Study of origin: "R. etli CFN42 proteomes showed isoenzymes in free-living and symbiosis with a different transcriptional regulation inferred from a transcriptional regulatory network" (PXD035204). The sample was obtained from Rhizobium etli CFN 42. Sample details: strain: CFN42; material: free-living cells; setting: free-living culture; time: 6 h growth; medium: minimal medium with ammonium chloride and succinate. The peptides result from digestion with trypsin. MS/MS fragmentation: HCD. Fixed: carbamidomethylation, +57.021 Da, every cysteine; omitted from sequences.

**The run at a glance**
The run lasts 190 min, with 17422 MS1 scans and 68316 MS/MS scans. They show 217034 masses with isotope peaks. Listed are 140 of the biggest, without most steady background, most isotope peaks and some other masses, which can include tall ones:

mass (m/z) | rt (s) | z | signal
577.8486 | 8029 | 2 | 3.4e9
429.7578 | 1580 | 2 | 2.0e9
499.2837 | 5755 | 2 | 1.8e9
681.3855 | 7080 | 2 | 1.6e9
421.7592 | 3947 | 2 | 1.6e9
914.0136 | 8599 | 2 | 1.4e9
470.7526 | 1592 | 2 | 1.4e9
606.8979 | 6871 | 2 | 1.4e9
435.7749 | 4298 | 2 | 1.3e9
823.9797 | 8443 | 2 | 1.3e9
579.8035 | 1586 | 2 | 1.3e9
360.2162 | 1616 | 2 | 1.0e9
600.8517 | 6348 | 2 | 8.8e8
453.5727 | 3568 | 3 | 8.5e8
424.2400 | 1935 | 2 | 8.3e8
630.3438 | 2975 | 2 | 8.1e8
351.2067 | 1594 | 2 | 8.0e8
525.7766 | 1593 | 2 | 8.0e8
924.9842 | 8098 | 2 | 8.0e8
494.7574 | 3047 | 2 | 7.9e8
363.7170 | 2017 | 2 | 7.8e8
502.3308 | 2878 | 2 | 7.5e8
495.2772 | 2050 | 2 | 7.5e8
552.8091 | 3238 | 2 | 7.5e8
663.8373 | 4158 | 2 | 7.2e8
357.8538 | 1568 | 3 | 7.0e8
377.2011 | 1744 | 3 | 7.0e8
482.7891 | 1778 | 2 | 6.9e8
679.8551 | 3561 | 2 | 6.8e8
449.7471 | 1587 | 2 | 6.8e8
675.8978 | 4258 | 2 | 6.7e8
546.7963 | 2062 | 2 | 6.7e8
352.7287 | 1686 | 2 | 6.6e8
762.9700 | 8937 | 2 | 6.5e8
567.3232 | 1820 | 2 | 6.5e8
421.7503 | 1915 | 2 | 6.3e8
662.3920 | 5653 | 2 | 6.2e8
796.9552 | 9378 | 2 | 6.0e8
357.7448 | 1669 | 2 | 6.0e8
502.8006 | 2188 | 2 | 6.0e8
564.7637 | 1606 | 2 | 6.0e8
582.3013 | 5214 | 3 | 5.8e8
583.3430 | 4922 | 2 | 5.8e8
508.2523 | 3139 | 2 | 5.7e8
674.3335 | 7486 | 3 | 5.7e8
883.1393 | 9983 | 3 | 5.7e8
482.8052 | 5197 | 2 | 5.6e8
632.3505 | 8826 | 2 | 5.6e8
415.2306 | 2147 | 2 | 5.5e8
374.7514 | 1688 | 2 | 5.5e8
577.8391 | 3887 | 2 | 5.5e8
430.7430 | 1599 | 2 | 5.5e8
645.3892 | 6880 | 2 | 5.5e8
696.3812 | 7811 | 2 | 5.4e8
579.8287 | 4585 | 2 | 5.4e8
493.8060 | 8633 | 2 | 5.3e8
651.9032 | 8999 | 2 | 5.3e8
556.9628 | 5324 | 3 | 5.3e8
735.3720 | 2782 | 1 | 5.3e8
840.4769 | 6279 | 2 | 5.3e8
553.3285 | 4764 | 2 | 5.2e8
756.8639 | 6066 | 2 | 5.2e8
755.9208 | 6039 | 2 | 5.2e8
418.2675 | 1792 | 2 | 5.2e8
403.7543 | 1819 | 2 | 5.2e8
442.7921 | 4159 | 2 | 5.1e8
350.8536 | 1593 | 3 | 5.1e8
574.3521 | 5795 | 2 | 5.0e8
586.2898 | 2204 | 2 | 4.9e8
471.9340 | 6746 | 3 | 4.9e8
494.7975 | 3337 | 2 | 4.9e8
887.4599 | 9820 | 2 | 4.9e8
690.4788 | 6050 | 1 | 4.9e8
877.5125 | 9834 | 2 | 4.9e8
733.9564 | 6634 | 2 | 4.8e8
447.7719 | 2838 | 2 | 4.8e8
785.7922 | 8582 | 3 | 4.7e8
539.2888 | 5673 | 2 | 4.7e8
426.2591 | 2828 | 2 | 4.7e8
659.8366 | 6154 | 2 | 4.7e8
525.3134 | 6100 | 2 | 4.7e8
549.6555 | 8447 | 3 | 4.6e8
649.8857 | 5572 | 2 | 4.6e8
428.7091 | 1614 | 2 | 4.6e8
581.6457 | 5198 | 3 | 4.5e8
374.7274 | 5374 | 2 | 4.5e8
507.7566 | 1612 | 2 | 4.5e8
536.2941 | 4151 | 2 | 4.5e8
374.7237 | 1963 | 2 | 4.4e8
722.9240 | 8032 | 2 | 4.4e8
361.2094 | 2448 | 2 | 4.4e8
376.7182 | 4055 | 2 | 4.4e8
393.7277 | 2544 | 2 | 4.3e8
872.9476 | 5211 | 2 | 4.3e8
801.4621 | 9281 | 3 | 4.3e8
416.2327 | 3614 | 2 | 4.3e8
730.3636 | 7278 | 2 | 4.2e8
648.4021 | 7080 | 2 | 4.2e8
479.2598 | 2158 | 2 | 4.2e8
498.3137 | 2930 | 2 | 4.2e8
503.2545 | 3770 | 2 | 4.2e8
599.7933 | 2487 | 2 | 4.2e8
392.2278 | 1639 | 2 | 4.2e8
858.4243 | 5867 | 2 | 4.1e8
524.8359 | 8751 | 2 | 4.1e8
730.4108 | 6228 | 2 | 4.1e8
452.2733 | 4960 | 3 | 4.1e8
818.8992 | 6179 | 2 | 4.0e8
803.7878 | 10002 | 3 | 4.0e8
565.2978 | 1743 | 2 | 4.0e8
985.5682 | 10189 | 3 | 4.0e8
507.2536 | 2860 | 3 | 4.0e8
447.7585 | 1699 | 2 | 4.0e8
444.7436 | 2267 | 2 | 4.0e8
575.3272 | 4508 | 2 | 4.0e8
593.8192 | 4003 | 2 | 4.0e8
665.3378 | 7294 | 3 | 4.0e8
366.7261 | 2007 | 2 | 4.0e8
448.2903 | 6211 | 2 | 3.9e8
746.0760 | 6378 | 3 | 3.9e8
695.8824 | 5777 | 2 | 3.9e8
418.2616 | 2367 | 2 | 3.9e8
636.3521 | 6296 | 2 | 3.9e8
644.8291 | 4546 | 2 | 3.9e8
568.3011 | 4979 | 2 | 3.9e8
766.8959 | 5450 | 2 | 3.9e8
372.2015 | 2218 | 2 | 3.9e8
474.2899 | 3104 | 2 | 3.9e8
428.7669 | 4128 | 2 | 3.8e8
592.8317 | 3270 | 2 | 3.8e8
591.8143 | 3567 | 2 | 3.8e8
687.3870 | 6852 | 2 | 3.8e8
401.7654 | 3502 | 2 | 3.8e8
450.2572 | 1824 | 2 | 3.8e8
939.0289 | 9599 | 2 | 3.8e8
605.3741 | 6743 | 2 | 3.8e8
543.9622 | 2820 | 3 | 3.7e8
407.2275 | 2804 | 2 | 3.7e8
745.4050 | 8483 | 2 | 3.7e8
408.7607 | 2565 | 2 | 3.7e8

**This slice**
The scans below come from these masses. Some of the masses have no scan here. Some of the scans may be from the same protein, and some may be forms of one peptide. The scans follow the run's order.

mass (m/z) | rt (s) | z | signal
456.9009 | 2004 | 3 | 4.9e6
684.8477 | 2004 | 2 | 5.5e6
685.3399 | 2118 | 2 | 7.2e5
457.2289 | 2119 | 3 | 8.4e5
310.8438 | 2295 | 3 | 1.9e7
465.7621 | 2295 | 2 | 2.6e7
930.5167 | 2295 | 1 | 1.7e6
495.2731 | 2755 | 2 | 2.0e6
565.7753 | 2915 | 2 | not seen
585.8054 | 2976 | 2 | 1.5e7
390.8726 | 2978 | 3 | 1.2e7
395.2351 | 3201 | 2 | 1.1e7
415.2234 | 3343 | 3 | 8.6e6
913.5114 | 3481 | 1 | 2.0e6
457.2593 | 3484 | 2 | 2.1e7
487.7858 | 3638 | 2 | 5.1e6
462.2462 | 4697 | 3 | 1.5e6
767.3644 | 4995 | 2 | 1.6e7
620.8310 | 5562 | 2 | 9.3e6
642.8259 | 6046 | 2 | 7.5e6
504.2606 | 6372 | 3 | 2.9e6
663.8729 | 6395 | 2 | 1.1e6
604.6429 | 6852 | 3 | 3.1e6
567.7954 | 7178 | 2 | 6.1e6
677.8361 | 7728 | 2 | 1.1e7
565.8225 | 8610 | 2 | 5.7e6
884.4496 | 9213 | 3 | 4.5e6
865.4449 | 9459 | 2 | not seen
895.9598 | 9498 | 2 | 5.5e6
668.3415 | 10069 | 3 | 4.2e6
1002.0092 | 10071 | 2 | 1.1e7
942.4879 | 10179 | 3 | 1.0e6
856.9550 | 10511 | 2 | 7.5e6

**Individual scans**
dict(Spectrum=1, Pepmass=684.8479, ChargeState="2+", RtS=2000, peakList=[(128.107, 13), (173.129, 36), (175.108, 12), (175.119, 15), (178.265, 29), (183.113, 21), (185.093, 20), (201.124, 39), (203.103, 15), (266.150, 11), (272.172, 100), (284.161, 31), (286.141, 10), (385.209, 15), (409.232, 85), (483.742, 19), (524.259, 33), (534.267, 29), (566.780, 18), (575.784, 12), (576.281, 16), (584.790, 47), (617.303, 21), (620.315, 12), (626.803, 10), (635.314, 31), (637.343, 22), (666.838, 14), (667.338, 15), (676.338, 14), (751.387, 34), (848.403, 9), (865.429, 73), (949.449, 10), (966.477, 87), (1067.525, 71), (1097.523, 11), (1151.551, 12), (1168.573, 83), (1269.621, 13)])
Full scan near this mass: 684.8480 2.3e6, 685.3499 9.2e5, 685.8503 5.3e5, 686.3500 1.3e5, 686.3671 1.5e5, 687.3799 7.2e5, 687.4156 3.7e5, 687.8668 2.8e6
Peptide candidates:
  VTTTTNNLDHPR, very strong
Protein: Acetyltransferase protein (RHE_CH01772, Q2K9B9)
Annotated peaks: 173.129 [a2+] | 175.108 [int. TT-CO] | 175.119 [y1+] | 183.113 [b2-H2O+] | 185.093 [int. TT-H2O] | 201.124 [b2+] | 203.103 [int. TT] | 272.172 [y2+] | 284.161 [b3-H2O+] | 385.209 [b4-H2O+] | 409.232 [y3+] | 483.742 [y8++] | 524.259 [y4+] | 534.267 [y9++] | 575.784 [y10-H2O++] | 576.281 [y10-NH3++] | 584.790 [y10++] | 620.315 [y5-NH3+] | 626.803 [y11-NH3++] | 635.314 [y11++] | 637.343 [y5+] | 676.338 [precursor-NH3++] | 751.387 [y6+] | 848.403 [y7-NH3+] | 865.429 [y7+] | 949.449 [y8-NH3+] | 966.477 [y8+] | 1067.525 [y9+] | 1097.523 [b10+] | 1151.551 [y10-NH3+] | 1168.573 [y10+] | 1269.621 [y11+]

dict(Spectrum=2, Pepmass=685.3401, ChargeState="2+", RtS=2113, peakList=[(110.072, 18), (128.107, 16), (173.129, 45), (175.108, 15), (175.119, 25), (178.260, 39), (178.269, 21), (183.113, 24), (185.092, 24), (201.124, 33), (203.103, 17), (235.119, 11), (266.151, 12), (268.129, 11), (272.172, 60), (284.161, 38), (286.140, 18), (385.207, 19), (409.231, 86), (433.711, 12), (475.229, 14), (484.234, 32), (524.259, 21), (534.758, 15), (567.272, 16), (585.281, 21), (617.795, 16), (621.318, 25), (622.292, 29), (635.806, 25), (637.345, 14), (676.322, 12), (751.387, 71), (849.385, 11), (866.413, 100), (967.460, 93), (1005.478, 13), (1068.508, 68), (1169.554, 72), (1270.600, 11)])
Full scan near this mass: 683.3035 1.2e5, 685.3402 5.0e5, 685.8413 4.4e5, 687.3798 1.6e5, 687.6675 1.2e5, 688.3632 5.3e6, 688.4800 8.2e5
Against scan 1, the neutral mass is about 0.98 Da heavier. The peaks in common include that scan's b2+, y1+, y2+, y3+, y4+, y5+ and y6+. Moved by the same mass, divided by the ion's charge: that scan's y7+ to 866.413, y8+ to 967.460, y8++ to 484.234, y9+ to 1068.508, y9++ to 534.758.
Peptide candidates:
  VTTTTN(+0.98)NLDHPR, strong
Protein: Acetyltransferase protein (RHE_CH01772, Q2K9B9)
Annotated peaks: 110.072 [H immonium] | 173.129 [a2+] | 175.108 [int. TT-CO] | 175.119 [y1+] | 183.113 [b2-H2O+] | 185.092 [int. TT-H2O] | 201.124 [b2+] | 203.103 [int. TT] | 235.119 [int. HP] | 272.172 [y2+] | 284.161 [b3-H2O+] | 385.207 [b4-H2O+] | 409.231 [y3+] | 433.711 [y7++] | 475.229 [y8-H2O++] | 484.234 [y8++] | 524.259 [y4+] | 534.758 [y9++] | 585.281 [y10++] | 635.806 [y11++] | 637.345 [y5+] | 751.387 [y6+] | 849.385 [y7-NH3+] | 866.413 [y7+] | 967.460 [y8+] | 1068.508 [y9+] | 1169.554 [y10+] | 1270.600 [y11+]

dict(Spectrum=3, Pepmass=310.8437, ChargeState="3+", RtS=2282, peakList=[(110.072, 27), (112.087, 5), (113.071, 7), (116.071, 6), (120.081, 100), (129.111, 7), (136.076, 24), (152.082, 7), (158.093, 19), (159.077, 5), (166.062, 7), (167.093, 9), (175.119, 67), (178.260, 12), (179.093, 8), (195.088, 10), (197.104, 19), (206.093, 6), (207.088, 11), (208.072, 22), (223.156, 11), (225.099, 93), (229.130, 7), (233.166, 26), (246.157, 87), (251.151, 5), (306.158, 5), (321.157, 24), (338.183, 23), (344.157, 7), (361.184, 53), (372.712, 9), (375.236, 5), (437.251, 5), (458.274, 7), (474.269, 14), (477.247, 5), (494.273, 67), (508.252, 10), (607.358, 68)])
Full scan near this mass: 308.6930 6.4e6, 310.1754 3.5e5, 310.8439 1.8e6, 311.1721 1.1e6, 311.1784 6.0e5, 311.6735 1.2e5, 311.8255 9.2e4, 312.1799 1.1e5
Peptide candidates:
  VSHIGVYR, very strong
Protein: Uracil phosphoribosyltransferase (upp, B3PXN0)
Annotated peaks: 110.072 [H immonium] | 112.087 [R-NH3 immonium] | 136.076 [Y immonium] | 158.093 [y1-NH3+] | 175.119 [y1+] | 306.158 [b3-H2O+] | 321.157 [y2-NH3+] | 338.183 [y2+] | 372.712 [y6++] | 437.251 [b4+] | 477.247 [y4-NH3+] | 494.273 [b5+] | 607.358 [y5+]

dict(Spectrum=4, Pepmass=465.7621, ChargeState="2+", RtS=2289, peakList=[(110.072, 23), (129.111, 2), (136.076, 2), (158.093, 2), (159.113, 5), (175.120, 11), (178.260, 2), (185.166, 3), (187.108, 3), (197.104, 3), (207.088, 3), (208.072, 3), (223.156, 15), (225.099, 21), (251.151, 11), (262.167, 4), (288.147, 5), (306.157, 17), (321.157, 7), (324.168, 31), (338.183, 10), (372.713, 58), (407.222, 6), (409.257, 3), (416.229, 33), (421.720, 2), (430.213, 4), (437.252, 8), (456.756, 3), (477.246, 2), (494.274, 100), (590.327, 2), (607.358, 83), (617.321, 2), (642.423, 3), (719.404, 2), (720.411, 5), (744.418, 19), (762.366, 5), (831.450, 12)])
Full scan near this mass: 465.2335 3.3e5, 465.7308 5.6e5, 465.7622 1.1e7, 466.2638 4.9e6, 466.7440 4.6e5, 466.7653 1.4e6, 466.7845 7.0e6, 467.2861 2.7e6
The same neutral mass as scan 3, at another charge and at about the same time. Recurring here: that scan's b4+, b5+, y1+, y2+, y5+ and y6++.
Peptide candidates:
  VSHIGVYR, very strong
Protein: Uracil phosphoribosyltransferase (upp, B3PXN0)
Annotated peaks: 110.072 [H immonium] | 136.076 [Y immonium] | 158.093 [y1-NH3+] | 159.113 [a2+] | 175.120 [y1+] | 187.108 [b2+] | 197.104 [int. SH-CO] | 207.088 [int. SH-H2O] | 223.156 [int. HI-CO] | 225.099 [int. SH] | 251.151 [int. HI] | 306.157 [b3-H2O+] | 321.157 [y2-NH3+] | 324.168 [b3+] | 338.183 [y2+] | 372.713 [y6++] | 407.222 [y7-H2O++] | 409.257 [a4+] | 416.229 [y7++] | 437.252 [b4+] | 456.756 [precursor-H2O++] | 477.246 [y4-NH3+] | 494.274 [b5+] | 590.327 [y5-NH3+] | 607.358 [y5+] | 744.418 [y6+] | 831.450 [y7+]

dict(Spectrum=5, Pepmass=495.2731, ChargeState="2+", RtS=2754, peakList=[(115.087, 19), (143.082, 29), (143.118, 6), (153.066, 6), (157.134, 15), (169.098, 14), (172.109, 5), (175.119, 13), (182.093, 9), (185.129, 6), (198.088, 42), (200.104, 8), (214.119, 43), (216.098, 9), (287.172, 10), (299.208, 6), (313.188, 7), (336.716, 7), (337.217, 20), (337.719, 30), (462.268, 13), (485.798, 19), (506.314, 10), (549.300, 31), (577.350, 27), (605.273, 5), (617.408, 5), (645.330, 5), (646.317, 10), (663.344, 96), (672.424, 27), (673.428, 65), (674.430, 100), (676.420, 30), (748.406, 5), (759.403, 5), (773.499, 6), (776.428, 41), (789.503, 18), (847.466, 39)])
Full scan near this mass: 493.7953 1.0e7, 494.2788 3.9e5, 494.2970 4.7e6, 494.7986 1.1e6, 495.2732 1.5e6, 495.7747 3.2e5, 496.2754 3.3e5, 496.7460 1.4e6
Peptide candidates:
  AAALNSSLSR, very strong
Protein: DNA helicase RecQ (recQ, Q2K616)
Annotated peaks: 115.087 [a2+] | 143.082 [b2+] | 175.119 [y1+] | 214.119 [b3+] | 462.268 [y4+] | 549.300 [y5+] | 645.330 [y6-H2O+] | 646.317 [y6-NH3+] | 663.344 [y6+] | 759.403 [y7-NH3+] | 776.428 [y7+] | 847.466 [y8+]

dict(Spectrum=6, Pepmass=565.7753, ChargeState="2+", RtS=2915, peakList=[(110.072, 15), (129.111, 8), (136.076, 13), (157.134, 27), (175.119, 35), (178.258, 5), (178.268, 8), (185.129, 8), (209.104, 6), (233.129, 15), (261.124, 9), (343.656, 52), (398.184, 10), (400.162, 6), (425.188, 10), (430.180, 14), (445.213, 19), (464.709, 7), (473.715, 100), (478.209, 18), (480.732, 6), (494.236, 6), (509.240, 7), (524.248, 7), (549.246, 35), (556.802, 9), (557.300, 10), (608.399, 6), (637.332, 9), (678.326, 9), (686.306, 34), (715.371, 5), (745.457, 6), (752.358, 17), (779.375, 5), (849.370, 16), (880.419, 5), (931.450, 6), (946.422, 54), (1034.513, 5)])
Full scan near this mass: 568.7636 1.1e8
Peptide candidates:
  ALPYHAGMDR, very strong
Protein: DNA helicase RecQ (recQ, Q2K616)
Annotated peaks: 110.072 [H immonium] | 136.076 [Y immonium] | 157.134 [a2+] | 175.119 [y1+] | 185.129 [b2+] | 209.104 [int. HA] | 233.129 [int. PY-CO] | 261.124 [int. PY] | 343.656 [y6++] | 398.184 [int. PYH] | 425.188 [y7++] | 464.709 [y8-H2O++] | 473.715 [y8++] | 478.209 [y4+] | 549.246 [y5+] | 686.306 [y6+] | 849.370 [y7+] | 946.422 [y8+]
Likely co-fragmented peptide: LGAHDIGYER, charge 2, m/z 565.78; its peaks: 494.236 [b5+] | 524.248 [y4+] | 637.332 [y5+] | 752.358 [y6+]

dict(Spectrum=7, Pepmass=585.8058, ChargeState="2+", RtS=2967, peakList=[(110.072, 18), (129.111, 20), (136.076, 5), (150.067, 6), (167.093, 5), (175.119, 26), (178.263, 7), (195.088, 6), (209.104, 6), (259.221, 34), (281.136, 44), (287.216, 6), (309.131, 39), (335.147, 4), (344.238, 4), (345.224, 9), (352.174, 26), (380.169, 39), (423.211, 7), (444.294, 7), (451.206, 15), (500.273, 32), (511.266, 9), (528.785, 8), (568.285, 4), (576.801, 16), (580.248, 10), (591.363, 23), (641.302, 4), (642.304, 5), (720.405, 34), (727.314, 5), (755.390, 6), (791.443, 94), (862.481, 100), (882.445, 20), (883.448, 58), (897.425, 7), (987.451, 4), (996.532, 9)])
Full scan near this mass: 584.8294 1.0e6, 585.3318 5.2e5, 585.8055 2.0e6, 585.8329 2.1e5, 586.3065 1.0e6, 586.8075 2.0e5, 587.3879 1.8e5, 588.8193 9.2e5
Peptide candidates:
  GGGHAAEFVAVR, very strong
Protein: NH(3)-dependent NAD(+) synthetase (nadE-1, A0AAN1BE72)
Annotated peaks: 110.072 [H immonium] | 167.093 [int. GH-CO] | 175.119 [y1+] | 195.088 [int. GH] | 209.104 [int. HA] | 281.136 [a4+] | 309.131 [b4+] | 345.224 [y3+] | 352.174 [a5+] | 380.169 [b5+] | 423.211 [a6+] | 444.294 [y4+] | 451.206 [b6+] | 500.273 [y9++] | 528.785 [y10++] | 576.801 [precursor-H2O++] | 580.248 [b7+] | 591.363 [y5+] | 720.405 [y6+] | 727.314 [b8+] | 791.443 [y7+] | 862.481 [y8+] | 897.425 [b10+]

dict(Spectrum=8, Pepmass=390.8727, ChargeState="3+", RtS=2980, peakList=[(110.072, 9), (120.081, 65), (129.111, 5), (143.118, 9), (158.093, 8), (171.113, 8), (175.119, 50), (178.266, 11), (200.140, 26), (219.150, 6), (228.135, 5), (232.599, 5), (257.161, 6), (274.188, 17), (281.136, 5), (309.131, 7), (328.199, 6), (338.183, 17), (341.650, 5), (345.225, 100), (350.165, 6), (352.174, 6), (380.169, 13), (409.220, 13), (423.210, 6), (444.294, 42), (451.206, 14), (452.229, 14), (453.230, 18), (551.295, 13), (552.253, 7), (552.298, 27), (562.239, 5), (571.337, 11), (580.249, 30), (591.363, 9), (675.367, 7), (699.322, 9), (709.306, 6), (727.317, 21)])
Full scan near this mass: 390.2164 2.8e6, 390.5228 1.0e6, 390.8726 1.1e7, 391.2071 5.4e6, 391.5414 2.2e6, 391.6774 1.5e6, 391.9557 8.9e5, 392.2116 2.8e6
The same neutral mass as scan 7, at another charge and at about the same time. Recurring here: that scan's b5+, b6+, b7+, b8+, y1+, y3+, y4+ and y5+.
Peptide candidates:
  GGGHAAEFVAVR, very strong
Protein: NH(3)-dependent NAD(+) synthetase (nadE-1, A0AAN1BE72)
Annotated peaks: 110.072 [H immonium] | 120.081 [F immonium] | 143.118 [int. VA-CO] | 158.093 [y1-NH3+] | 171.113 [int. VA] | 175.119 [y1+] | 257.161 [y2-NH3+] | 274.188 [y2+] | 281.136 [a4+] | 309.131 [b4+] | 328.199 [y3-NH3+] | 345.225 [y3+] | 352.174 [a5+] | 380.169 [b5+] | 423.210 [a6+] | 444.294 [y4+] | 451.206 [b6+] | 552.253 [a7+] | 562.239 [b7-H2O+] | 580.249 [b7+] | 591.363 [y5+] | 699.322 [a8+] | 709.306 [b8-H2O+] | 727.317 [b8+]

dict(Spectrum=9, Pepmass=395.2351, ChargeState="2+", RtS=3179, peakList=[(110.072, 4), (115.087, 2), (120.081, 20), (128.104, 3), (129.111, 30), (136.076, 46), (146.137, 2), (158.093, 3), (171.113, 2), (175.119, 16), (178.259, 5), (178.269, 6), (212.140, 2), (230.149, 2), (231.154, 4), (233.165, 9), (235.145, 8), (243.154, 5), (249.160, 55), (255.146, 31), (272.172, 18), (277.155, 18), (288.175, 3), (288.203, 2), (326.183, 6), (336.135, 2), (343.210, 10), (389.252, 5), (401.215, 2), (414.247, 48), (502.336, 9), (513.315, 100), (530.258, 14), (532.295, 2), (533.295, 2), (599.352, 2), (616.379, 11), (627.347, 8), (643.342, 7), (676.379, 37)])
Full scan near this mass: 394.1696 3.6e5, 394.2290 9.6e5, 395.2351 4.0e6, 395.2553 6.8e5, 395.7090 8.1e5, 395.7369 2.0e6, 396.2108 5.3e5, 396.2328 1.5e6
Peptide candidates:
  LYPGALR, very weak
Protein: Bifunctional NAD(P)H-hydrate repair enzyme (nnrD, B3PZP8), if the peptide is right
Annotated peaks: 136.076 [Y immonium] | 158.093 [y1-NH3+] | 175.119 [y1+] | 249.160 [a2+] | 277.155 [b2+] | 288.203 [y2+] | 513.315 [y5+] | 676.379 [y6+]

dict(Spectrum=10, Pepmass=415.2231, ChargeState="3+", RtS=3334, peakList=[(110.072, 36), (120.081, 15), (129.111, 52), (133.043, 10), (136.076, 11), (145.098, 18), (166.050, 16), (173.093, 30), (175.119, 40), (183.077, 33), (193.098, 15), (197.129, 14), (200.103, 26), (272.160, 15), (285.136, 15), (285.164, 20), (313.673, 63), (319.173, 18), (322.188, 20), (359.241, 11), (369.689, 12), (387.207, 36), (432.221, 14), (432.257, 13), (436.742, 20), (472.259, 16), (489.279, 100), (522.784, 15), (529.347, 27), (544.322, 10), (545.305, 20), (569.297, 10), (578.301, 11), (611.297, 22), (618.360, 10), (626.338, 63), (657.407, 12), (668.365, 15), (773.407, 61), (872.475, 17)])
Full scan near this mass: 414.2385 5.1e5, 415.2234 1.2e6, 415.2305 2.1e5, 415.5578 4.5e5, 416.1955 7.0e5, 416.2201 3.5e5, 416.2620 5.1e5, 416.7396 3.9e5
Peptide candidates: no reliable match

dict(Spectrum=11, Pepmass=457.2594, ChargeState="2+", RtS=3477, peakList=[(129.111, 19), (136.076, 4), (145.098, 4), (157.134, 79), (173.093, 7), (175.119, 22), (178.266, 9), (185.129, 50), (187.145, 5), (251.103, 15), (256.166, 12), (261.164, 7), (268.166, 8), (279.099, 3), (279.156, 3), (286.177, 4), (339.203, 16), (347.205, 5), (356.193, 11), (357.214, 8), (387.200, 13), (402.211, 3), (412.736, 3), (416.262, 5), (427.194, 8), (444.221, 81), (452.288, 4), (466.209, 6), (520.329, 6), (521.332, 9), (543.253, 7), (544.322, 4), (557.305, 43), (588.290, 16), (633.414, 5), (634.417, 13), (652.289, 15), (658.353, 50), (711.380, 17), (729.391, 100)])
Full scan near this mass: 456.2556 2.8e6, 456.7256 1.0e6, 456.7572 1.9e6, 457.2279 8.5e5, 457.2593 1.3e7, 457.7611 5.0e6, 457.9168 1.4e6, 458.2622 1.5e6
Peptide candidates:
  ALATIGPDR, very strong
Protein: NH(3)-dependent NAD(+) synthetase (nadE-1, A0AAN1BE72)
Annotated peaks: 145.098 [int. AT-CO] | 157.134 [a2+] | 173.093 [int. AT] | 175.119 [y1+] | 185.129 [b2+] | 256.166 [b3+] | 268.166 [int. IGP] | 279.156 [y5++] | 286.177 [int. LAT] | 339.203 [b4-H2O+] | 356.193 [y7-H2O++] | 357.214 [b4+] | 387.200 [y3+] | 412.736 [y8-H2O++] | 427.194 [y4-NH3+] | 444.221 [y4+] | 452.288 [b5-H2O+] | 557.305 [y5+] | 658.353 [y6+] | 711.380 [y7-H2O+] | 729.391 [y7+]

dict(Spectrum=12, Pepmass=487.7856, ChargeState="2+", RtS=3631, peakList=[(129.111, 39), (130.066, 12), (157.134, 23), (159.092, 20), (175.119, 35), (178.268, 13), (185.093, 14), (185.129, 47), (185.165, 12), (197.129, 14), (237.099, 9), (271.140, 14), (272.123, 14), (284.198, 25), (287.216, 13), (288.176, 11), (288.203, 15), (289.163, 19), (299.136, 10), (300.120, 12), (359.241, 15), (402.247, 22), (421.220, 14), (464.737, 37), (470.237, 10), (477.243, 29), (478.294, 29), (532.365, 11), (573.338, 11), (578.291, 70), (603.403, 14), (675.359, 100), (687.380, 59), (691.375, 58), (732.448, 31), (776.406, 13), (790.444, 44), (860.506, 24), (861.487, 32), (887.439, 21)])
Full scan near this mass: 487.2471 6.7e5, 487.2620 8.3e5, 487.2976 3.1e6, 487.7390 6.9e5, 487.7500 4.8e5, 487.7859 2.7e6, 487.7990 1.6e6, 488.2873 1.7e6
Peptide candidates:
  IAVLTGTGSR, very strong
Protein: Probable phosphoglycolate phosphatase protein (RHE_CH00845, Q2KBY0)
Annotated peaks: 157.134 [a2+] | 175.119 [y1+] | 185.129 [b2+] | 284.198 [b3+] | 477.243 [y5+] | 578.291 [y6+] | 691.375 [y7+] | 790.444 [y8+] | 861.487 [y9+]

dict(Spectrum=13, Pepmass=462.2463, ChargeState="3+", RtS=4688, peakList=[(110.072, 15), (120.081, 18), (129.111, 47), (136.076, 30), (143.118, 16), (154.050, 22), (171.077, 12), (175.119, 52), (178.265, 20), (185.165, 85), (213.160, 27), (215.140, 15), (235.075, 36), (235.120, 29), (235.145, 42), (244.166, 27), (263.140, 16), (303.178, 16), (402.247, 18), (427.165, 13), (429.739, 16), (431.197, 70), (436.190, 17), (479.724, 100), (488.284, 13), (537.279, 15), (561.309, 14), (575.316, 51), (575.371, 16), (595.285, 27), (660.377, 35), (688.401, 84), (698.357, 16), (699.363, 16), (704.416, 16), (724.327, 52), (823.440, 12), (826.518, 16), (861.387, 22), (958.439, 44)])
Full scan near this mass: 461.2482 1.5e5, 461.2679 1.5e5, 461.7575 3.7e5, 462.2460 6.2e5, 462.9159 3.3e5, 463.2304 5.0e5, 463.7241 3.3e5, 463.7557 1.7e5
Peptide candidates:
  LVLTPHEGEFSR, very strong
Protein: Bifunctional NAD(P)H-hydrate repair enzyme (nnrD, B3PZP8)
Annotated peaks: 110.072 [H immonium] | 120.081 [F immonium] | 175.119 [y1+] | 185.165 [a2+] | 213.160 [b2+] | 215.140 [int. LT] | 235.120 [int. PH] | 431.197 [y7++] | 479.724 [y8++] | 595.285 [y5+] | 724.327 [y6+] | 861.387 [y7+] | 958.439 [y8+]

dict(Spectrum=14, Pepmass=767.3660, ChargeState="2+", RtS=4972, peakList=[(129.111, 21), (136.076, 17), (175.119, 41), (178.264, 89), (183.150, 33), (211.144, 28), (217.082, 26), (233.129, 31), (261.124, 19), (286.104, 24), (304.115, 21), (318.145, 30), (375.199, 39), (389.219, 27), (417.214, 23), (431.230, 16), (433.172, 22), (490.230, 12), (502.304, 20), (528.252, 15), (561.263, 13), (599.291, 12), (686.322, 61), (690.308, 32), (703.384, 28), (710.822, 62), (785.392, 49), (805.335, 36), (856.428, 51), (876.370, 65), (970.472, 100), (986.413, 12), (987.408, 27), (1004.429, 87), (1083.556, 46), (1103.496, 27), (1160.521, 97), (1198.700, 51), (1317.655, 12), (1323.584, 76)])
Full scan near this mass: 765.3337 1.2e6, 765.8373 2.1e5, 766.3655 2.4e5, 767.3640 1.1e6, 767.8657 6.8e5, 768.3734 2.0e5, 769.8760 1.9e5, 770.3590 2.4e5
Peptide candidates:
  LPYGVQADEADAER, very strong
Protein: NH(3)-dependent NAD(+) synthetase (nadE-1, A0AAN1BE72)
Annotated peaks: 136.076 [Y immonium] | 175.119 [y1+] | 183.150 [a2+] | 211.144 [b2+] | 233.129 [int. PY-CO] | 261.124 [int. PY] | 318.145 [int. PYG] | 375.199 [y3+] | 417.214 [int. PYGV] | 431.230 [b4+] | 490.230 [y4+] | 561.263 [y5+] | 690.308 [y6+] | 710.822 [y13++] | 805.335 [y7+] | 876.370 [y8+] | 986.413 [y9-H2O+] | 987.408 [y9-NH3+] | 1004.429 [y9+] | 1103.496 [y10+] | 1160.521 [y11+] | 1323.584 [y12+]

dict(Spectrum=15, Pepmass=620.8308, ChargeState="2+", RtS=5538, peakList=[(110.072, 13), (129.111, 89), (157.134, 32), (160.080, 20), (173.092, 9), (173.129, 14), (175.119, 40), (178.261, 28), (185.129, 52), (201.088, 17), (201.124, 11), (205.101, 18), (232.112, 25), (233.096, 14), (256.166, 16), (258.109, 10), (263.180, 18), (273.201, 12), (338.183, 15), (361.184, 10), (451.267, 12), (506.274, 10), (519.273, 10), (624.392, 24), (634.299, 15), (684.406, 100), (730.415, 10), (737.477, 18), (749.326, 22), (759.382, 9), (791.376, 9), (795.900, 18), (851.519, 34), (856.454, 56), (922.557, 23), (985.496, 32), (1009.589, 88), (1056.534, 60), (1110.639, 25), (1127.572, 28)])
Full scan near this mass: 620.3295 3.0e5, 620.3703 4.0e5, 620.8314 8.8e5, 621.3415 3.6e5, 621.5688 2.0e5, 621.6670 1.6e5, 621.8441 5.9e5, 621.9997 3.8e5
Peptide candidates:
  IAAEGDPLLADR, very strong
Protein: Probable phosphoglycolate phosphatase protein (RHE_CH00845, Q2KBY0)
Annotated peaks: 157.134 [a2+] | 175.119 [y1+] | 185.129 [b2+] | 256.166 [b3+] | 258.109 [int. AEG] | 361.184 [y3+] | 684.406 [y6+] | 856.454 [y8+] | 985.496 [y9+] | 1056.534 [y10+] | 1127.572 [y11+]

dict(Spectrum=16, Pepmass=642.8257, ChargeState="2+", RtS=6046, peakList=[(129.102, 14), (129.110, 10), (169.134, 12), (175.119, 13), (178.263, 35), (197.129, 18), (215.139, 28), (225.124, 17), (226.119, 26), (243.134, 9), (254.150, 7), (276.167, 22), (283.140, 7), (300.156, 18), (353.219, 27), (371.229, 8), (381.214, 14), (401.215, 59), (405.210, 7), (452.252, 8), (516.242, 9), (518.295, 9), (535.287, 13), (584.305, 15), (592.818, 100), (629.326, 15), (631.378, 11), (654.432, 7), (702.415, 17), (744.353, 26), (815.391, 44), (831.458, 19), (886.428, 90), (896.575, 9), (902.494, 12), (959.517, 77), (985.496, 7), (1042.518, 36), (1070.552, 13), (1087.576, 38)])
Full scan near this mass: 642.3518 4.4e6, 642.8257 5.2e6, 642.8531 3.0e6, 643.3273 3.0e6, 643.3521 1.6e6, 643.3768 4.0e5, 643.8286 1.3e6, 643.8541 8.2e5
Peptide candidates:
  ELGVAADIDPER, very strong
Protein: NH(3)-dependent NAD(+) synthetase (nadE-1, A0AAN1BE72)
Annotated peaks: 175.119 [y1+] | 215.139 [a2+] | 225.124 [b2-H2O+] | 243.134 [b2+] | 300.156 [b3+] | 381.214 [b4-H2O+] | 401.215 [y3+] | 452.252 [b5-H2O+] | 516.242 [y4+] | 629.326 [y5+] | 744.353 [y6+] | 815.391 [y7+] | 886.428 [y8+] | 985.496 [y9+] | 1042.518 [y10+]
Likely co-fragmented peptide: VPQGAEALLETR, charge 2, m/z 642.35; its peaks: 197.129 [b2+] | 276.167 [y2+] | 405.210 [y3+] | 518.295 [y4+] | 631.378 [y5+] | 702.415 [y6+] | 831.458 [y7+] | 902.494 [y8+] | 959.517 [y9+] | 1087.576 [y10+]

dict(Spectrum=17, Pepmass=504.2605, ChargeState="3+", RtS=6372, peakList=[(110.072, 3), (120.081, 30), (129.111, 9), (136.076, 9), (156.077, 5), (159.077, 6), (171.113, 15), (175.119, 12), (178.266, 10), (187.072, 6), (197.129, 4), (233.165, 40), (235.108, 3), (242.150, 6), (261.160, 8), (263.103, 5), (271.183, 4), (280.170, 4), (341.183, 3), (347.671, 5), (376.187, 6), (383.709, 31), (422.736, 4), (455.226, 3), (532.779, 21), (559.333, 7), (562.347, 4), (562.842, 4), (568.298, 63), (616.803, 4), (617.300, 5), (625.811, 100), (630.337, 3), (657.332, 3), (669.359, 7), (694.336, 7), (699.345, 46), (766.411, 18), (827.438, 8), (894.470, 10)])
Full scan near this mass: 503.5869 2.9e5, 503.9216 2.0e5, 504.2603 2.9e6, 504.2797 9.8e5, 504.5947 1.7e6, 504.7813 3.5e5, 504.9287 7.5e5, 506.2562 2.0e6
Peptide candidates:
  LFDAGYGLDEVRR, very strong
Protein: Hypothetical conserved protein (RHE_PB00156, Q2K280)
Annotated peaks: 120.081 [F immonium] | 136.076 [Y immonium] | 159.077 [int. DA-CO] | 171.113 [int. GL] | 175.119 [y1+] | 187.072 [int. DA] | 233.165 [a2+] | 235.108 [int. FD-CO] | 261.160 [b2+] | 263.103 [int. FD] | 280.170 [y4++] | 376.187 [b3+] | 422.736 [y7++] | 532.779 [y9++] | 559.333 [y4+] | 568.298 [y10++] | 616.803 [y11-H2O++] | 617.300 [y11-NH3++] | 625.811 [y11++] | 657.332 [y5-NH3+] | 699.345 [y12++] | 827.438 [y7-NH3+]

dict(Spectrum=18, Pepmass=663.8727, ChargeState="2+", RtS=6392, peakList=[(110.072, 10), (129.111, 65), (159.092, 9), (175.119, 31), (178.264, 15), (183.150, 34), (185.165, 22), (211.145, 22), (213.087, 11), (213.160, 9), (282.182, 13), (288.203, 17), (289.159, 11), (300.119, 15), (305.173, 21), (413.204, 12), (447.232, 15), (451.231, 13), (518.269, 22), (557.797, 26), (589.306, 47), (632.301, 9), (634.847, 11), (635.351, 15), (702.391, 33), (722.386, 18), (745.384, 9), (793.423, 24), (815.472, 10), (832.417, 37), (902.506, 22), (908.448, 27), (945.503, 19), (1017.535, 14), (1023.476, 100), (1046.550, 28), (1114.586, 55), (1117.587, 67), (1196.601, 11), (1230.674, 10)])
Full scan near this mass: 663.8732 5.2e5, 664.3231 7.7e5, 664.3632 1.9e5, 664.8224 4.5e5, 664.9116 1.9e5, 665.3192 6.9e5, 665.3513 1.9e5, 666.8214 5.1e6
Peptide candidates:
  IVPDSLLAAGNTR, very strong
Protein: Probable phosphoglycolate phosphatase protein (RHE_CH00845, Q2KBY0)
Annotated peaks: 175.119 [y1+] | 185.165 [a2+] | 213.160 [b2+] | 300.119 [int. PDS] | 413.204 [int. PDSL] | 447.232 [y4+] | 518.269 [y5+] | 557.797 [y11++] | 589.306 [y6+] | 702.391 [y7+] | 815.472 [y8+] | 902.506 [y9+] | 1017.535 [y10+] | 1114.586 [y11+]

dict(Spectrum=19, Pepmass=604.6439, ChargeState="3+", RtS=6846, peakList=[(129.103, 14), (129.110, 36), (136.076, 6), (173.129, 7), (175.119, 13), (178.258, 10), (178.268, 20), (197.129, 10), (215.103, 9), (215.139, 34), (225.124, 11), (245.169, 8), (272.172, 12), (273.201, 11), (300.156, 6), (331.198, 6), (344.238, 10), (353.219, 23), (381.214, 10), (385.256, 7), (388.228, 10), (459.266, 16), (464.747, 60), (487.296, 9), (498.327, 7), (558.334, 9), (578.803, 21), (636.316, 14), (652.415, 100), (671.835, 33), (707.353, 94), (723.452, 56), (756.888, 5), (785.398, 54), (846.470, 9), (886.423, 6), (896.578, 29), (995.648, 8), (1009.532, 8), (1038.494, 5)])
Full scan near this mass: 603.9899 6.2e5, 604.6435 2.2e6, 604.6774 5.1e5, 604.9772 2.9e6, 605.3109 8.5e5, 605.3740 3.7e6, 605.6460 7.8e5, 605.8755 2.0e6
Peptide candidates:
  ELGVAADIDPEREIER, very strong
Protein: NH(3)-dependent NAD(+) synthetase (nadE-1, A0AAN1BE72)
Annotated peaks: 175.119 [y1+] | 215.139 [a2+] | 225.124 [b2-H2O+] | 300.156 [b3+] | 381.214 [b4-H2O+] | 464.747 [y7++] | 578.803 [y9++] | 636.316 [y10++] | 671.835 [y11++] | 707.353 [y12++] | 756.888 [y13++] | 785.398 [y14++]

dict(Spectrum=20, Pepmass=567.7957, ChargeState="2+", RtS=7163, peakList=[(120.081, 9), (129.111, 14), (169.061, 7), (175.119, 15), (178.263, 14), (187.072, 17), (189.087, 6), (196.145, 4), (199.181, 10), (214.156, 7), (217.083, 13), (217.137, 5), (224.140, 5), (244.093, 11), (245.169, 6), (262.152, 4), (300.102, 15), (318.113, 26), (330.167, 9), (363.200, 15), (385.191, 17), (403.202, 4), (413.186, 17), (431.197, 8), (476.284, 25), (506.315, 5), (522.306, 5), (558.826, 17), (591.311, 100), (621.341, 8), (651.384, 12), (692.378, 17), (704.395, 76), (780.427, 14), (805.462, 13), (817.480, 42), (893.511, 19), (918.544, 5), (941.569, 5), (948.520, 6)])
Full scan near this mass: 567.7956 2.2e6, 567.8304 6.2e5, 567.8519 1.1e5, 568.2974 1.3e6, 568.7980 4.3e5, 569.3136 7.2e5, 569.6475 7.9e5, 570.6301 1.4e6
Peptide candidates:
  EGMLIDITSR, very strong
Protein: Hypothetical conserved protein (RHE_PB00156, Q2K280)
Annotated peaks: 169.061 [b2-H2O+] | 175.119 [y1+] | 187.072 [b2+] | 189.087 [int. TS] | 262.152 [y2+] | 300.102 [b3-H2O+] | 318.113 [b3+] | 330.167 [int. DIT] | 363.200 [y3+] | 403.202 [a4+] | 413.186 [b4-H2O+] | 431.197 [b4+] | 476.284 [y4+] | 591.311 [y5+] | 704.395 [y6+] | 817.480 [y7+] | 948.520 [y8+]

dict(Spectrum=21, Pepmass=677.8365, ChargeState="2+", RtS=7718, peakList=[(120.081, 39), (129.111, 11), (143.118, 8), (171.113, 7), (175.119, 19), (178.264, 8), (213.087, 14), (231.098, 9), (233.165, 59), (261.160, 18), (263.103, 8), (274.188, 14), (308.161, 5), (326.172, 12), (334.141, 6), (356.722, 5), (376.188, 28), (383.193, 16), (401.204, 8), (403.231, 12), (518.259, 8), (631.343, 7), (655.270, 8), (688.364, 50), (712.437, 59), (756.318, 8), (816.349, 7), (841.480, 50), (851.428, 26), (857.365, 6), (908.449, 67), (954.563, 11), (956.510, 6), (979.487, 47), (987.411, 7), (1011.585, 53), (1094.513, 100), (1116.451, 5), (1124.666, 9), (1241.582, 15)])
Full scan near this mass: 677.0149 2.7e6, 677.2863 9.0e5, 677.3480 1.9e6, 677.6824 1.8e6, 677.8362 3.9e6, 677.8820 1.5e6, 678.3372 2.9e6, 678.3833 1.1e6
Relative to scan 17, the neutral mass is about 156.10 Da lighter. The peaks in common include that scan's b2+, b3+ and y1+. Moved by the same mass: that scan's y4+ to 403.231 (y3+ here).
Peptide candidates:
  LFDAGYGLDEVR, very strong
Protein: Hypothetical conserved protein (RHE_PB00156, Q2K280)
Annotated peaks: 120.081 [F immonium] | 143.118 [int. GL-CO] | 171.113 [int. GL] | 175.119 [y1+] | 233.165 [a2+] | 261.160 [b2+] | 263.103 [int. FD] | 274.188 [y2+] | 334.141 [int. FDA] | 376.188 [b3+] | 403.231 [y3+] | 518.259 [y4+] | 631.343 [y5+] | 688.364 [y6+] | 851.428 [y7+] | 908.449 [y8+] | 979.487 [y9+] | 1094.513 [y10+] | 1241.582 [y11+]

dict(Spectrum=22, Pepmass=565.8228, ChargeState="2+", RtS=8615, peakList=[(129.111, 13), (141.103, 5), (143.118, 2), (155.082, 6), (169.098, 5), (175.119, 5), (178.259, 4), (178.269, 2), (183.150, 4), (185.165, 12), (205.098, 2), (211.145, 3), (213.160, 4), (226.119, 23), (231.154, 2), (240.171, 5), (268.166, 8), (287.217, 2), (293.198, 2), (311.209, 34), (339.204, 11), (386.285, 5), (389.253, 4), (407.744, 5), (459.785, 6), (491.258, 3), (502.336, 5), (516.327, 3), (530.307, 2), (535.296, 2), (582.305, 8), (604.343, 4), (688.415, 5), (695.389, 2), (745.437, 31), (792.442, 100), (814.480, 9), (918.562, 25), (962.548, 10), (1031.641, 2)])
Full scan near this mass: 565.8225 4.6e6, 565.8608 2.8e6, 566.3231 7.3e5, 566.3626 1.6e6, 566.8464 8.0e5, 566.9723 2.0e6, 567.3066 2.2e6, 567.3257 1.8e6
Peptide candidates:
  APGIPLPFYR, very strong
Protein: Acetyltransferase protein (RHE_CH01772, Q2K9B9)
Annotated peaks: 141.103 [a2+] | 155.082 [int. PG] | 169.098 [b2+] | 175.119 [y1+] | 183.150 [int. IP-CO] | 211.145 [int. IP] | 226.119 [b3+] | 268.166 [int. PGI] | 311.209 [a4+] | 339.204 [b4+] | 530.307 [y9++] | 582.305 [y4+] | 695.389 [y5+] | 792.442 [y6+] | 962.548 [y8+]

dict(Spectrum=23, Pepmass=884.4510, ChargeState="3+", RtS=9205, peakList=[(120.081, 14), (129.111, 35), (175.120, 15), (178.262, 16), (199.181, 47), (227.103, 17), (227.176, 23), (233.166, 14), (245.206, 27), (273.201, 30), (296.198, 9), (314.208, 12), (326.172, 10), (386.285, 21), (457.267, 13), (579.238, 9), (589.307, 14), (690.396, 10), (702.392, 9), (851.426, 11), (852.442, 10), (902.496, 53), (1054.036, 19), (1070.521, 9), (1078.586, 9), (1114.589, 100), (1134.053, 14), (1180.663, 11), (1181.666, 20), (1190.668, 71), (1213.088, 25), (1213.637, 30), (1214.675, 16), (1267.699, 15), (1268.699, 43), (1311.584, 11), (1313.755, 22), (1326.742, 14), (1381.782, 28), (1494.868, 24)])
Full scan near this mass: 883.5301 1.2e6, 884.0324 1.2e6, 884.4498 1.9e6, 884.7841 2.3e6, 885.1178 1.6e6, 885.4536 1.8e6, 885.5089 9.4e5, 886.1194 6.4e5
Relative to scan 18, this peptide measures about 1324.60 Da heavier. Shared peaks include that scan's y1+, y6+, y7+ and y11+.
Peptide candidates:
  LLSACGMDPVSGHIVPDSLLAAGNTR, strong
Protein: Probable phosphoglycolate phosphatase protein (RHE_CH00845, Q2KBY0)
Annotated peaks: 175.120 [y1+] | 199.181 [a2+] | 227.176 [b2+] | 296.198 [b3-H2O+] | 314.208 [b3+] | 589.307 [y6+] | 702.392 [y7+] | 1054.036 [y21++] | 1114.589 [y11+] | 1134.053 [y22++] | 1213.088 [y24++] | 1326.742 [y13+]

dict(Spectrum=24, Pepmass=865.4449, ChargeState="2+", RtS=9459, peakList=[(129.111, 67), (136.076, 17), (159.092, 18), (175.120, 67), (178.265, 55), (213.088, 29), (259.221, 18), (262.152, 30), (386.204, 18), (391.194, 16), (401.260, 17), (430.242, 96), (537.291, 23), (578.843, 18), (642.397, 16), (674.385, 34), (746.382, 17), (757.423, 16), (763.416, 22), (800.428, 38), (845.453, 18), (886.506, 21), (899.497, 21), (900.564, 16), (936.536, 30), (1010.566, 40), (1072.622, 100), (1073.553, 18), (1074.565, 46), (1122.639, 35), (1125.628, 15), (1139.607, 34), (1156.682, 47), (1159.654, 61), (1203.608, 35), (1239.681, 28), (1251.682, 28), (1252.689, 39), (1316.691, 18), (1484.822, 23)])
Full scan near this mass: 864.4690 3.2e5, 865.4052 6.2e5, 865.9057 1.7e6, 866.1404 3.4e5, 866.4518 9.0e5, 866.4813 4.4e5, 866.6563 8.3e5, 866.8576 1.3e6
Peptide candidates:
  AGN(+0.98)GLLEGM(+15.99)LDLVPSAR, strong
Protein: Uracil phosphoribosyltransferase (upp, B3PXN0)
Annotated peaks: 175.120 [y1+] | 430.242 [y4+] | 642.397 [y6+] | 757.423 [y7+] | 1010.566 [y10-CH4SO+] | 1074.565 [y10+] | 1139.607 [y11-CH4SO+] | 1203.608 [y11+] | 1252.689 [y12-CH4SO+] | 1316.691 [y12+]

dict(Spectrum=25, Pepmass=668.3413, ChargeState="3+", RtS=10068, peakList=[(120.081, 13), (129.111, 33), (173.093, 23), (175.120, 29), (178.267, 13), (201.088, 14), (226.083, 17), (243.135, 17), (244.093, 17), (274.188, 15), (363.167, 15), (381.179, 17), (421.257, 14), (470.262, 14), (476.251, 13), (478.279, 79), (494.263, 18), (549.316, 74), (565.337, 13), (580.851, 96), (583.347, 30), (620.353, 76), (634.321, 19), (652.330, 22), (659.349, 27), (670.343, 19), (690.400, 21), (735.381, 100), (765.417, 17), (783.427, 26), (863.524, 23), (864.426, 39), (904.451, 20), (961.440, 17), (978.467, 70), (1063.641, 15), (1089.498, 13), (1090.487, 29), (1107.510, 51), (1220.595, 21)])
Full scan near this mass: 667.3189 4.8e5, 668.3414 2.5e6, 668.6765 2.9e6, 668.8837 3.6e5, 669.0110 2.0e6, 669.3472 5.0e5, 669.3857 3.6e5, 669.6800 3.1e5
Peptide candidates:
  EAPTLSALLENEDAAGFVR, very strong
Protein: Hypothetical conserved protein (RHE_PB00156, Q2K280)
Annotated peaks: 120.081 [F immonium] | 173.093 [a2+] | 175.120 [y1+] | 201.088 [b2+] | 226.083 [int. EN-H2O] | 243.135 [int. LE] | 244.093 [int. EN] | 274.188 [y2+] | 381.179 [b4-H2O+] | 421.257 [y3+] | 470.262 [int. LLEN] | 478.279 [y4+] | 494.263 [b5-H2O+] | 549.316 [y5+] | 583.347 [int. PTLSAL] | 620.353 [y6+] | 652.330 [b7-H2O+] | 670.343 [b7+] | 735.381 [y7+] | 765.417 [b8-H2O+] | 783.427 [b8+] | 864.426 [y8+] | 961.440 [y9-NH3+] | 978.467 [y9+] | 1089.498 [y10-H2O+] | 1090.487 [y10-NH3+] | 1107.510 [y10+] | 1220.595 [y11+]

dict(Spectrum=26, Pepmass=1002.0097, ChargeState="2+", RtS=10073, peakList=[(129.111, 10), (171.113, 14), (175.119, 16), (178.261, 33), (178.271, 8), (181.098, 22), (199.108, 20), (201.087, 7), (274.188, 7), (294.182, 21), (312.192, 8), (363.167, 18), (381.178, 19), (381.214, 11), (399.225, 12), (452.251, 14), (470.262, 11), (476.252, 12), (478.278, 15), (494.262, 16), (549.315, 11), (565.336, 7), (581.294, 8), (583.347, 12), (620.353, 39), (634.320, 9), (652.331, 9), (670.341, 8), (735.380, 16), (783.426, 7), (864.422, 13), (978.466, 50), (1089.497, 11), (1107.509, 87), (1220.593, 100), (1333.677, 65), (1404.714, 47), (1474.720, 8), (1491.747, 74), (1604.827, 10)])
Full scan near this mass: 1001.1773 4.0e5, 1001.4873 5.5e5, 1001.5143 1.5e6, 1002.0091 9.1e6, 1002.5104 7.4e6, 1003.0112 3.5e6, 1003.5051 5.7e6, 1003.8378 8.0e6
The same neutral mass as scan 25, at another charge and at about the same time. Recurring here: scan 25's y4+, y5+, y6+, y7+, y8+, y9+, y10+ and y11+.
Peptide candidates:
  EAPTLSALLENEDAAGFVR, very strong
Protein: Hypothetical conserved protein (RHE_PB00156, Q2K280)
Annotated peaks: 171.113 [int. PT-CO] | 175.119 [y1+] | 181.098 [int. PT-H2O] | 199.108 [int. PT] | 201.087 [b2+] | 274.188 [y2+] | 294.182 [int. PTL-H2O] | 312.192 [int. PTL] | 381.178 [b4-H2O+] | 399.225 [int. PTLS] | 470.262 [int. LLEN] | 478.278 [y4+] | 494.262 [b5-H2O+] | 549.315 [y5+] | 581.294 [b6-H2O+] | 583.347 [int. PTLSAL] | 620.353 [y6+] | 652.331 [b7-H2O+] | 670.341 [b7+] | 735.380 [y7+] | 783.426 [b8+] | 864.422 [y8+] | 978.466 [y9+] | 1089.497 [y10-H2O+] | 1107.509 [y10+] | 1220.593 [y11+] | 1333.677 [y12+] | 1404.714 [y13+] | 1474.720 [y14-NH3+] | 1491.747 [y14+] | 1604.827 [y15+]

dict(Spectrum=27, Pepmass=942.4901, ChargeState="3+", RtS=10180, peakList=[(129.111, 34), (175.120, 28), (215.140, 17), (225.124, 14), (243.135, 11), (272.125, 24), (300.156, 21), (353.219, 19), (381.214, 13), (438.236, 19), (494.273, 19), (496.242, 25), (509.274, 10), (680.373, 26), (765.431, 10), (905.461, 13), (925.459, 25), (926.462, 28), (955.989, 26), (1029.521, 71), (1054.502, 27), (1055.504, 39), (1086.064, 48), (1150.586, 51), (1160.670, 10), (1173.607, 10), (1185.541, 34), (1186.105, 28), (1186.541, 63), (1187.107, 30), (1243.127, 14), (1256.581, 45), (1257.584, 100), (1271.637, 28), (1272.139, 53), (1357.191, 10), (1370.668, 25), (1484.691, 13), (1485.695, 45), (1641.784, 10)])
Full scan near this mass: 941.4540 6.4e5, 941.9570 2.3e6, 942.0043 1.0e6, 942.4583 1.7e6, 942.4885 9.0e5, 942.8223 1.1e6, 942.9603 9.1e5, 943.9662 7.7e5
Peptide candidates:
  LGLGNAEIFTTSFDRPNIAYEIVER, strong
Protein: DNA helicase RecQ (recQ, Q2K616)
Annotated peaks: 175.120 [y1+] | 438.236 [b5-NH3+] | 509.274 [b6-NH3+] | 680.373 [y11++] | 905.461 [y15++] | 955.989 [y16++] | 1029.521 [y17++] | 1086.064 [y18++] | 1150.586 [y19++] | 1186.105 [y20++] | 1243.127 [y21++] | 1271.637 [y22++] | 1272.139 [y22++ isotope]
Likely co-fragmented peptide: ELGVDIAMECTGIFTAR, charge 2, m/z 941.96; its peaks: 243.135 [b2+] | 300.156 [b3+] | 494.273 [y4+] | 765.431 [y7+] | 925.459 [y8+] | 1054.502 [y9+] | 1185.541 [y10+] | 1256.581 [y11+] | 1484.691 [y13+]

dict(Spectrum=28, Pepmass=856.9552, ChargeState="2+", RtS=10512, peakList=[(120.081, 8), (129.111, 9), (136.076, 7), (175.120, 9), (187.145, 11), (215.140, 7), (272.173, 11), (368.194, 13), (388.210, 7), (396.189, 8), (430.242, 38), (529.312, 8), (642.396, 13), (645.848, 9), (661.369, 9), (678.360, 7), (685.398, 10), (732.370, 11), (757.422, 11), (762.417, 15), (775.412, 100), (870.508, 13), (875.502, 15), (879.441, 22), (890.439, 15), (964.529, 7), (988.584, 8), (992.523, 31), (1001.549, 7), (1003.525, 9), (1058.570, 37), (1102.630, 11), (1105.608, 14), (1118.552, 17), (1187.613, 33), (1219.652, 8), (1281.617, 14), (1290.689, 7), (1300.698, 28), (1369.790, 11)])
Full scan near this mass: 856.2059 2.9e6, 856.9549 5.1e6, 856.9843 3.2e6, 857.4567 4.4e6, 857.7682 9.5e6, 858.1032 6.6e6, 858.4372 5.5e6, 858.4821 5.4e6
Against scan 24, this peptide measures about 16.98 Da lighter. Shared peaks include that scan's y1+, y4+, y6+ and y7+.
Peptide candidates:
  AGNGLLEGMLDLVPSAR, very strong
Protein: Uracil phosphoribosyltransferase (upp, B3PXN0)
Annotated peaks: 175.120 [y1+] | 396.189 [b5-NH3+] | 430.242 [y4+] | 529.312 [y5+] | 642.396 [y6+] | 757.422 [y7+] | 870.508 [y8+] | 1001.549 [y9+] | 1058.570 [y10+] | 1187.613 [y11+] | 1300.698 [y12+]

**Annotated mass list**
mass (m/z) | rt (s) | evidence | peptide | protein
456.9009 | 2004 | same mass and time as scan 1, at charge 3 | VTTTTNNLDHPR | Acetyltransferase protein (Q2K9B9)
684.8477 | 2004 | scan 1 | VTTTTNNLDHPR | Acetyltransferase protein (Q2K9B9)
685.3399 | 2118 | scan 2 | VTTTTN(+0.98)NLDHPR | Acetyltransferase protein (Q2K9B9)
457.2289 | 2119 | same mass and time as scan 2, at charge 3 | VTTTTN(+0.98)NLDHPR | Acetyltransferase protein (Q2K9B9)
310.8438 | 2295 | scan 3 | VSHIGVYR | upp
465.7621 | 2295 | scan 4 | VSHIGVYR | upp
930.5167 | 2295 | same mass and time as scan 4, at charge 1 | VSHIGVYR | upp
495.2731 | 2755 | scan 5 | AAALNSSLSR | recQ
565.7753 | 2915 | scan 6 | ALPYHAGMDR | recQ
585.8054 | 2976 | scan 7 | GGGHAAEFVAVR | nadE-1
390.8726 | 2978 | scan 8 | GGGHAAEFVAVR | nadE-1
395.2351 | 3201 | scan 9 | LYPGALR (only a guess) | nnrD, if the peptide is right
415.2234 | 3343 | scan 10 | unknown | -
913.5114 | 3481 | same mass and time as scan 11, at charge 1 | ALATIGPDR | nadE-1
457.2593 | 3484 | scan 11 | ALATIGPDR | nadE-1
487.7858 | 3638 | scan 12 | IAVLTGTGSR | Probable phosphoglycolate phosphatase protein (Q2KBY0)
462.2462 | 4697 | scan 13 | LVLTPHEGEFSR | nnrD
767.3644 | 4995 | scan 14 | LPYGVQADEADAER | nadE-1
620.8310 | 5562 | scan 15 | IAAEGDPLLADR | Probable phosphoglycolate phosphatase protein (Q2KBY0)
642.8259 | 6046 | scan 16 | ELGVAADIDPER | nadE-1
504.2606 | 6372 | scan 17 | LFDAGYGLDEVRR | Hypothetical conserved protein (Q2K280)
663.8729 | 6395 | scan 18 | IVPDSLLAAGNTR | Probable phosphoglycolate phosphatase protein (Q2KBY0)
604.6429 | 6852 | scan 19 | ELGVAADIDPEREIER | nadE-1
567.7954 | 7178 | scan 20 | EGMLIDITSR | Hypothetical conserved protein (Q2K280)
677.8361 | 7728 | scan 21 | LFDAGYGLDEVR | Hypothetical conserved protein (Q2K280)
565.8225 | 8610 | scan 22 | APGIPLPFYR | Acetyltransferase protein (Q2K9B9)
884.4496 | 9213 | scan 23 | LLSACGMDPVSGHIVPDSLLAAGNTR | Probable phosphoglycolate phosphatase protein (Q2KBY0)
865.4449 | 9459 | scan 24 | AGN(+0.98)GLLEGM(+15.99)LDLVPSAR | upp
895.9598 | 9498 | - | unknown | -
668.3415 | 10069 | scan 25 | EAPTLSALLENEDAAGFVR | Hypothetical conserved protein (Q2K280)
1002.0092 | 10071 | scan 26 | EAPTLSALLENEDAAGFVR | Hypothetical conserved protein (Q2K280)
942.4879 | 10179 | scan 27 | LGLGNAEIFTTSFDRPNIAYEIVER | recQ
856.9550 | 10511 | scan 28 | AGNGLLEGMLDLVPSAR | upp

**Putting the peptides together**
- Scans 1, 2 and 22: 2 peptides of Acetyltransferase protein (RHE_CH01772, Q2K9B9). These scans cover residues 38-47 and 140-151 of its 186 residues.
- Scans 3, 4, 24 and 28: 2 peptides of Uracil phosphoribosyltransferase (upp, B3PXN0). These scans cover residues 80-104 of its 209 residues.
- Scans 5, 6 and 27: 3 peptides of DNA helicase RecQ (recQ, Q2K616). These scans cover residues 103-112, 207-231 and 274-283 of its 622 residues.
- Scans 7, 8, 11, 14, 16 and 19: 5 peptides of NH(3)-dependent NAD(+) synthetase (nadE-1, A0AAN1BE72). These scans cover residues 14-29 and 72-106 of its 277 residues.
- Scans 12, 15, 18 and 23: 4 peptides of Probable phosphoglycolate phosphatase protein (RHE_CH00845, Q2KBY0). These scans cover residues 35-72 and 204-213 of its 240 residues.
- Scans 17, 20, 21, 25 and 26: 4 peptides of Hypothetical conserved protein (RHE_PB00156, Q2K280). These scans cover residues 34-62 and 259-271 of its 386 residues.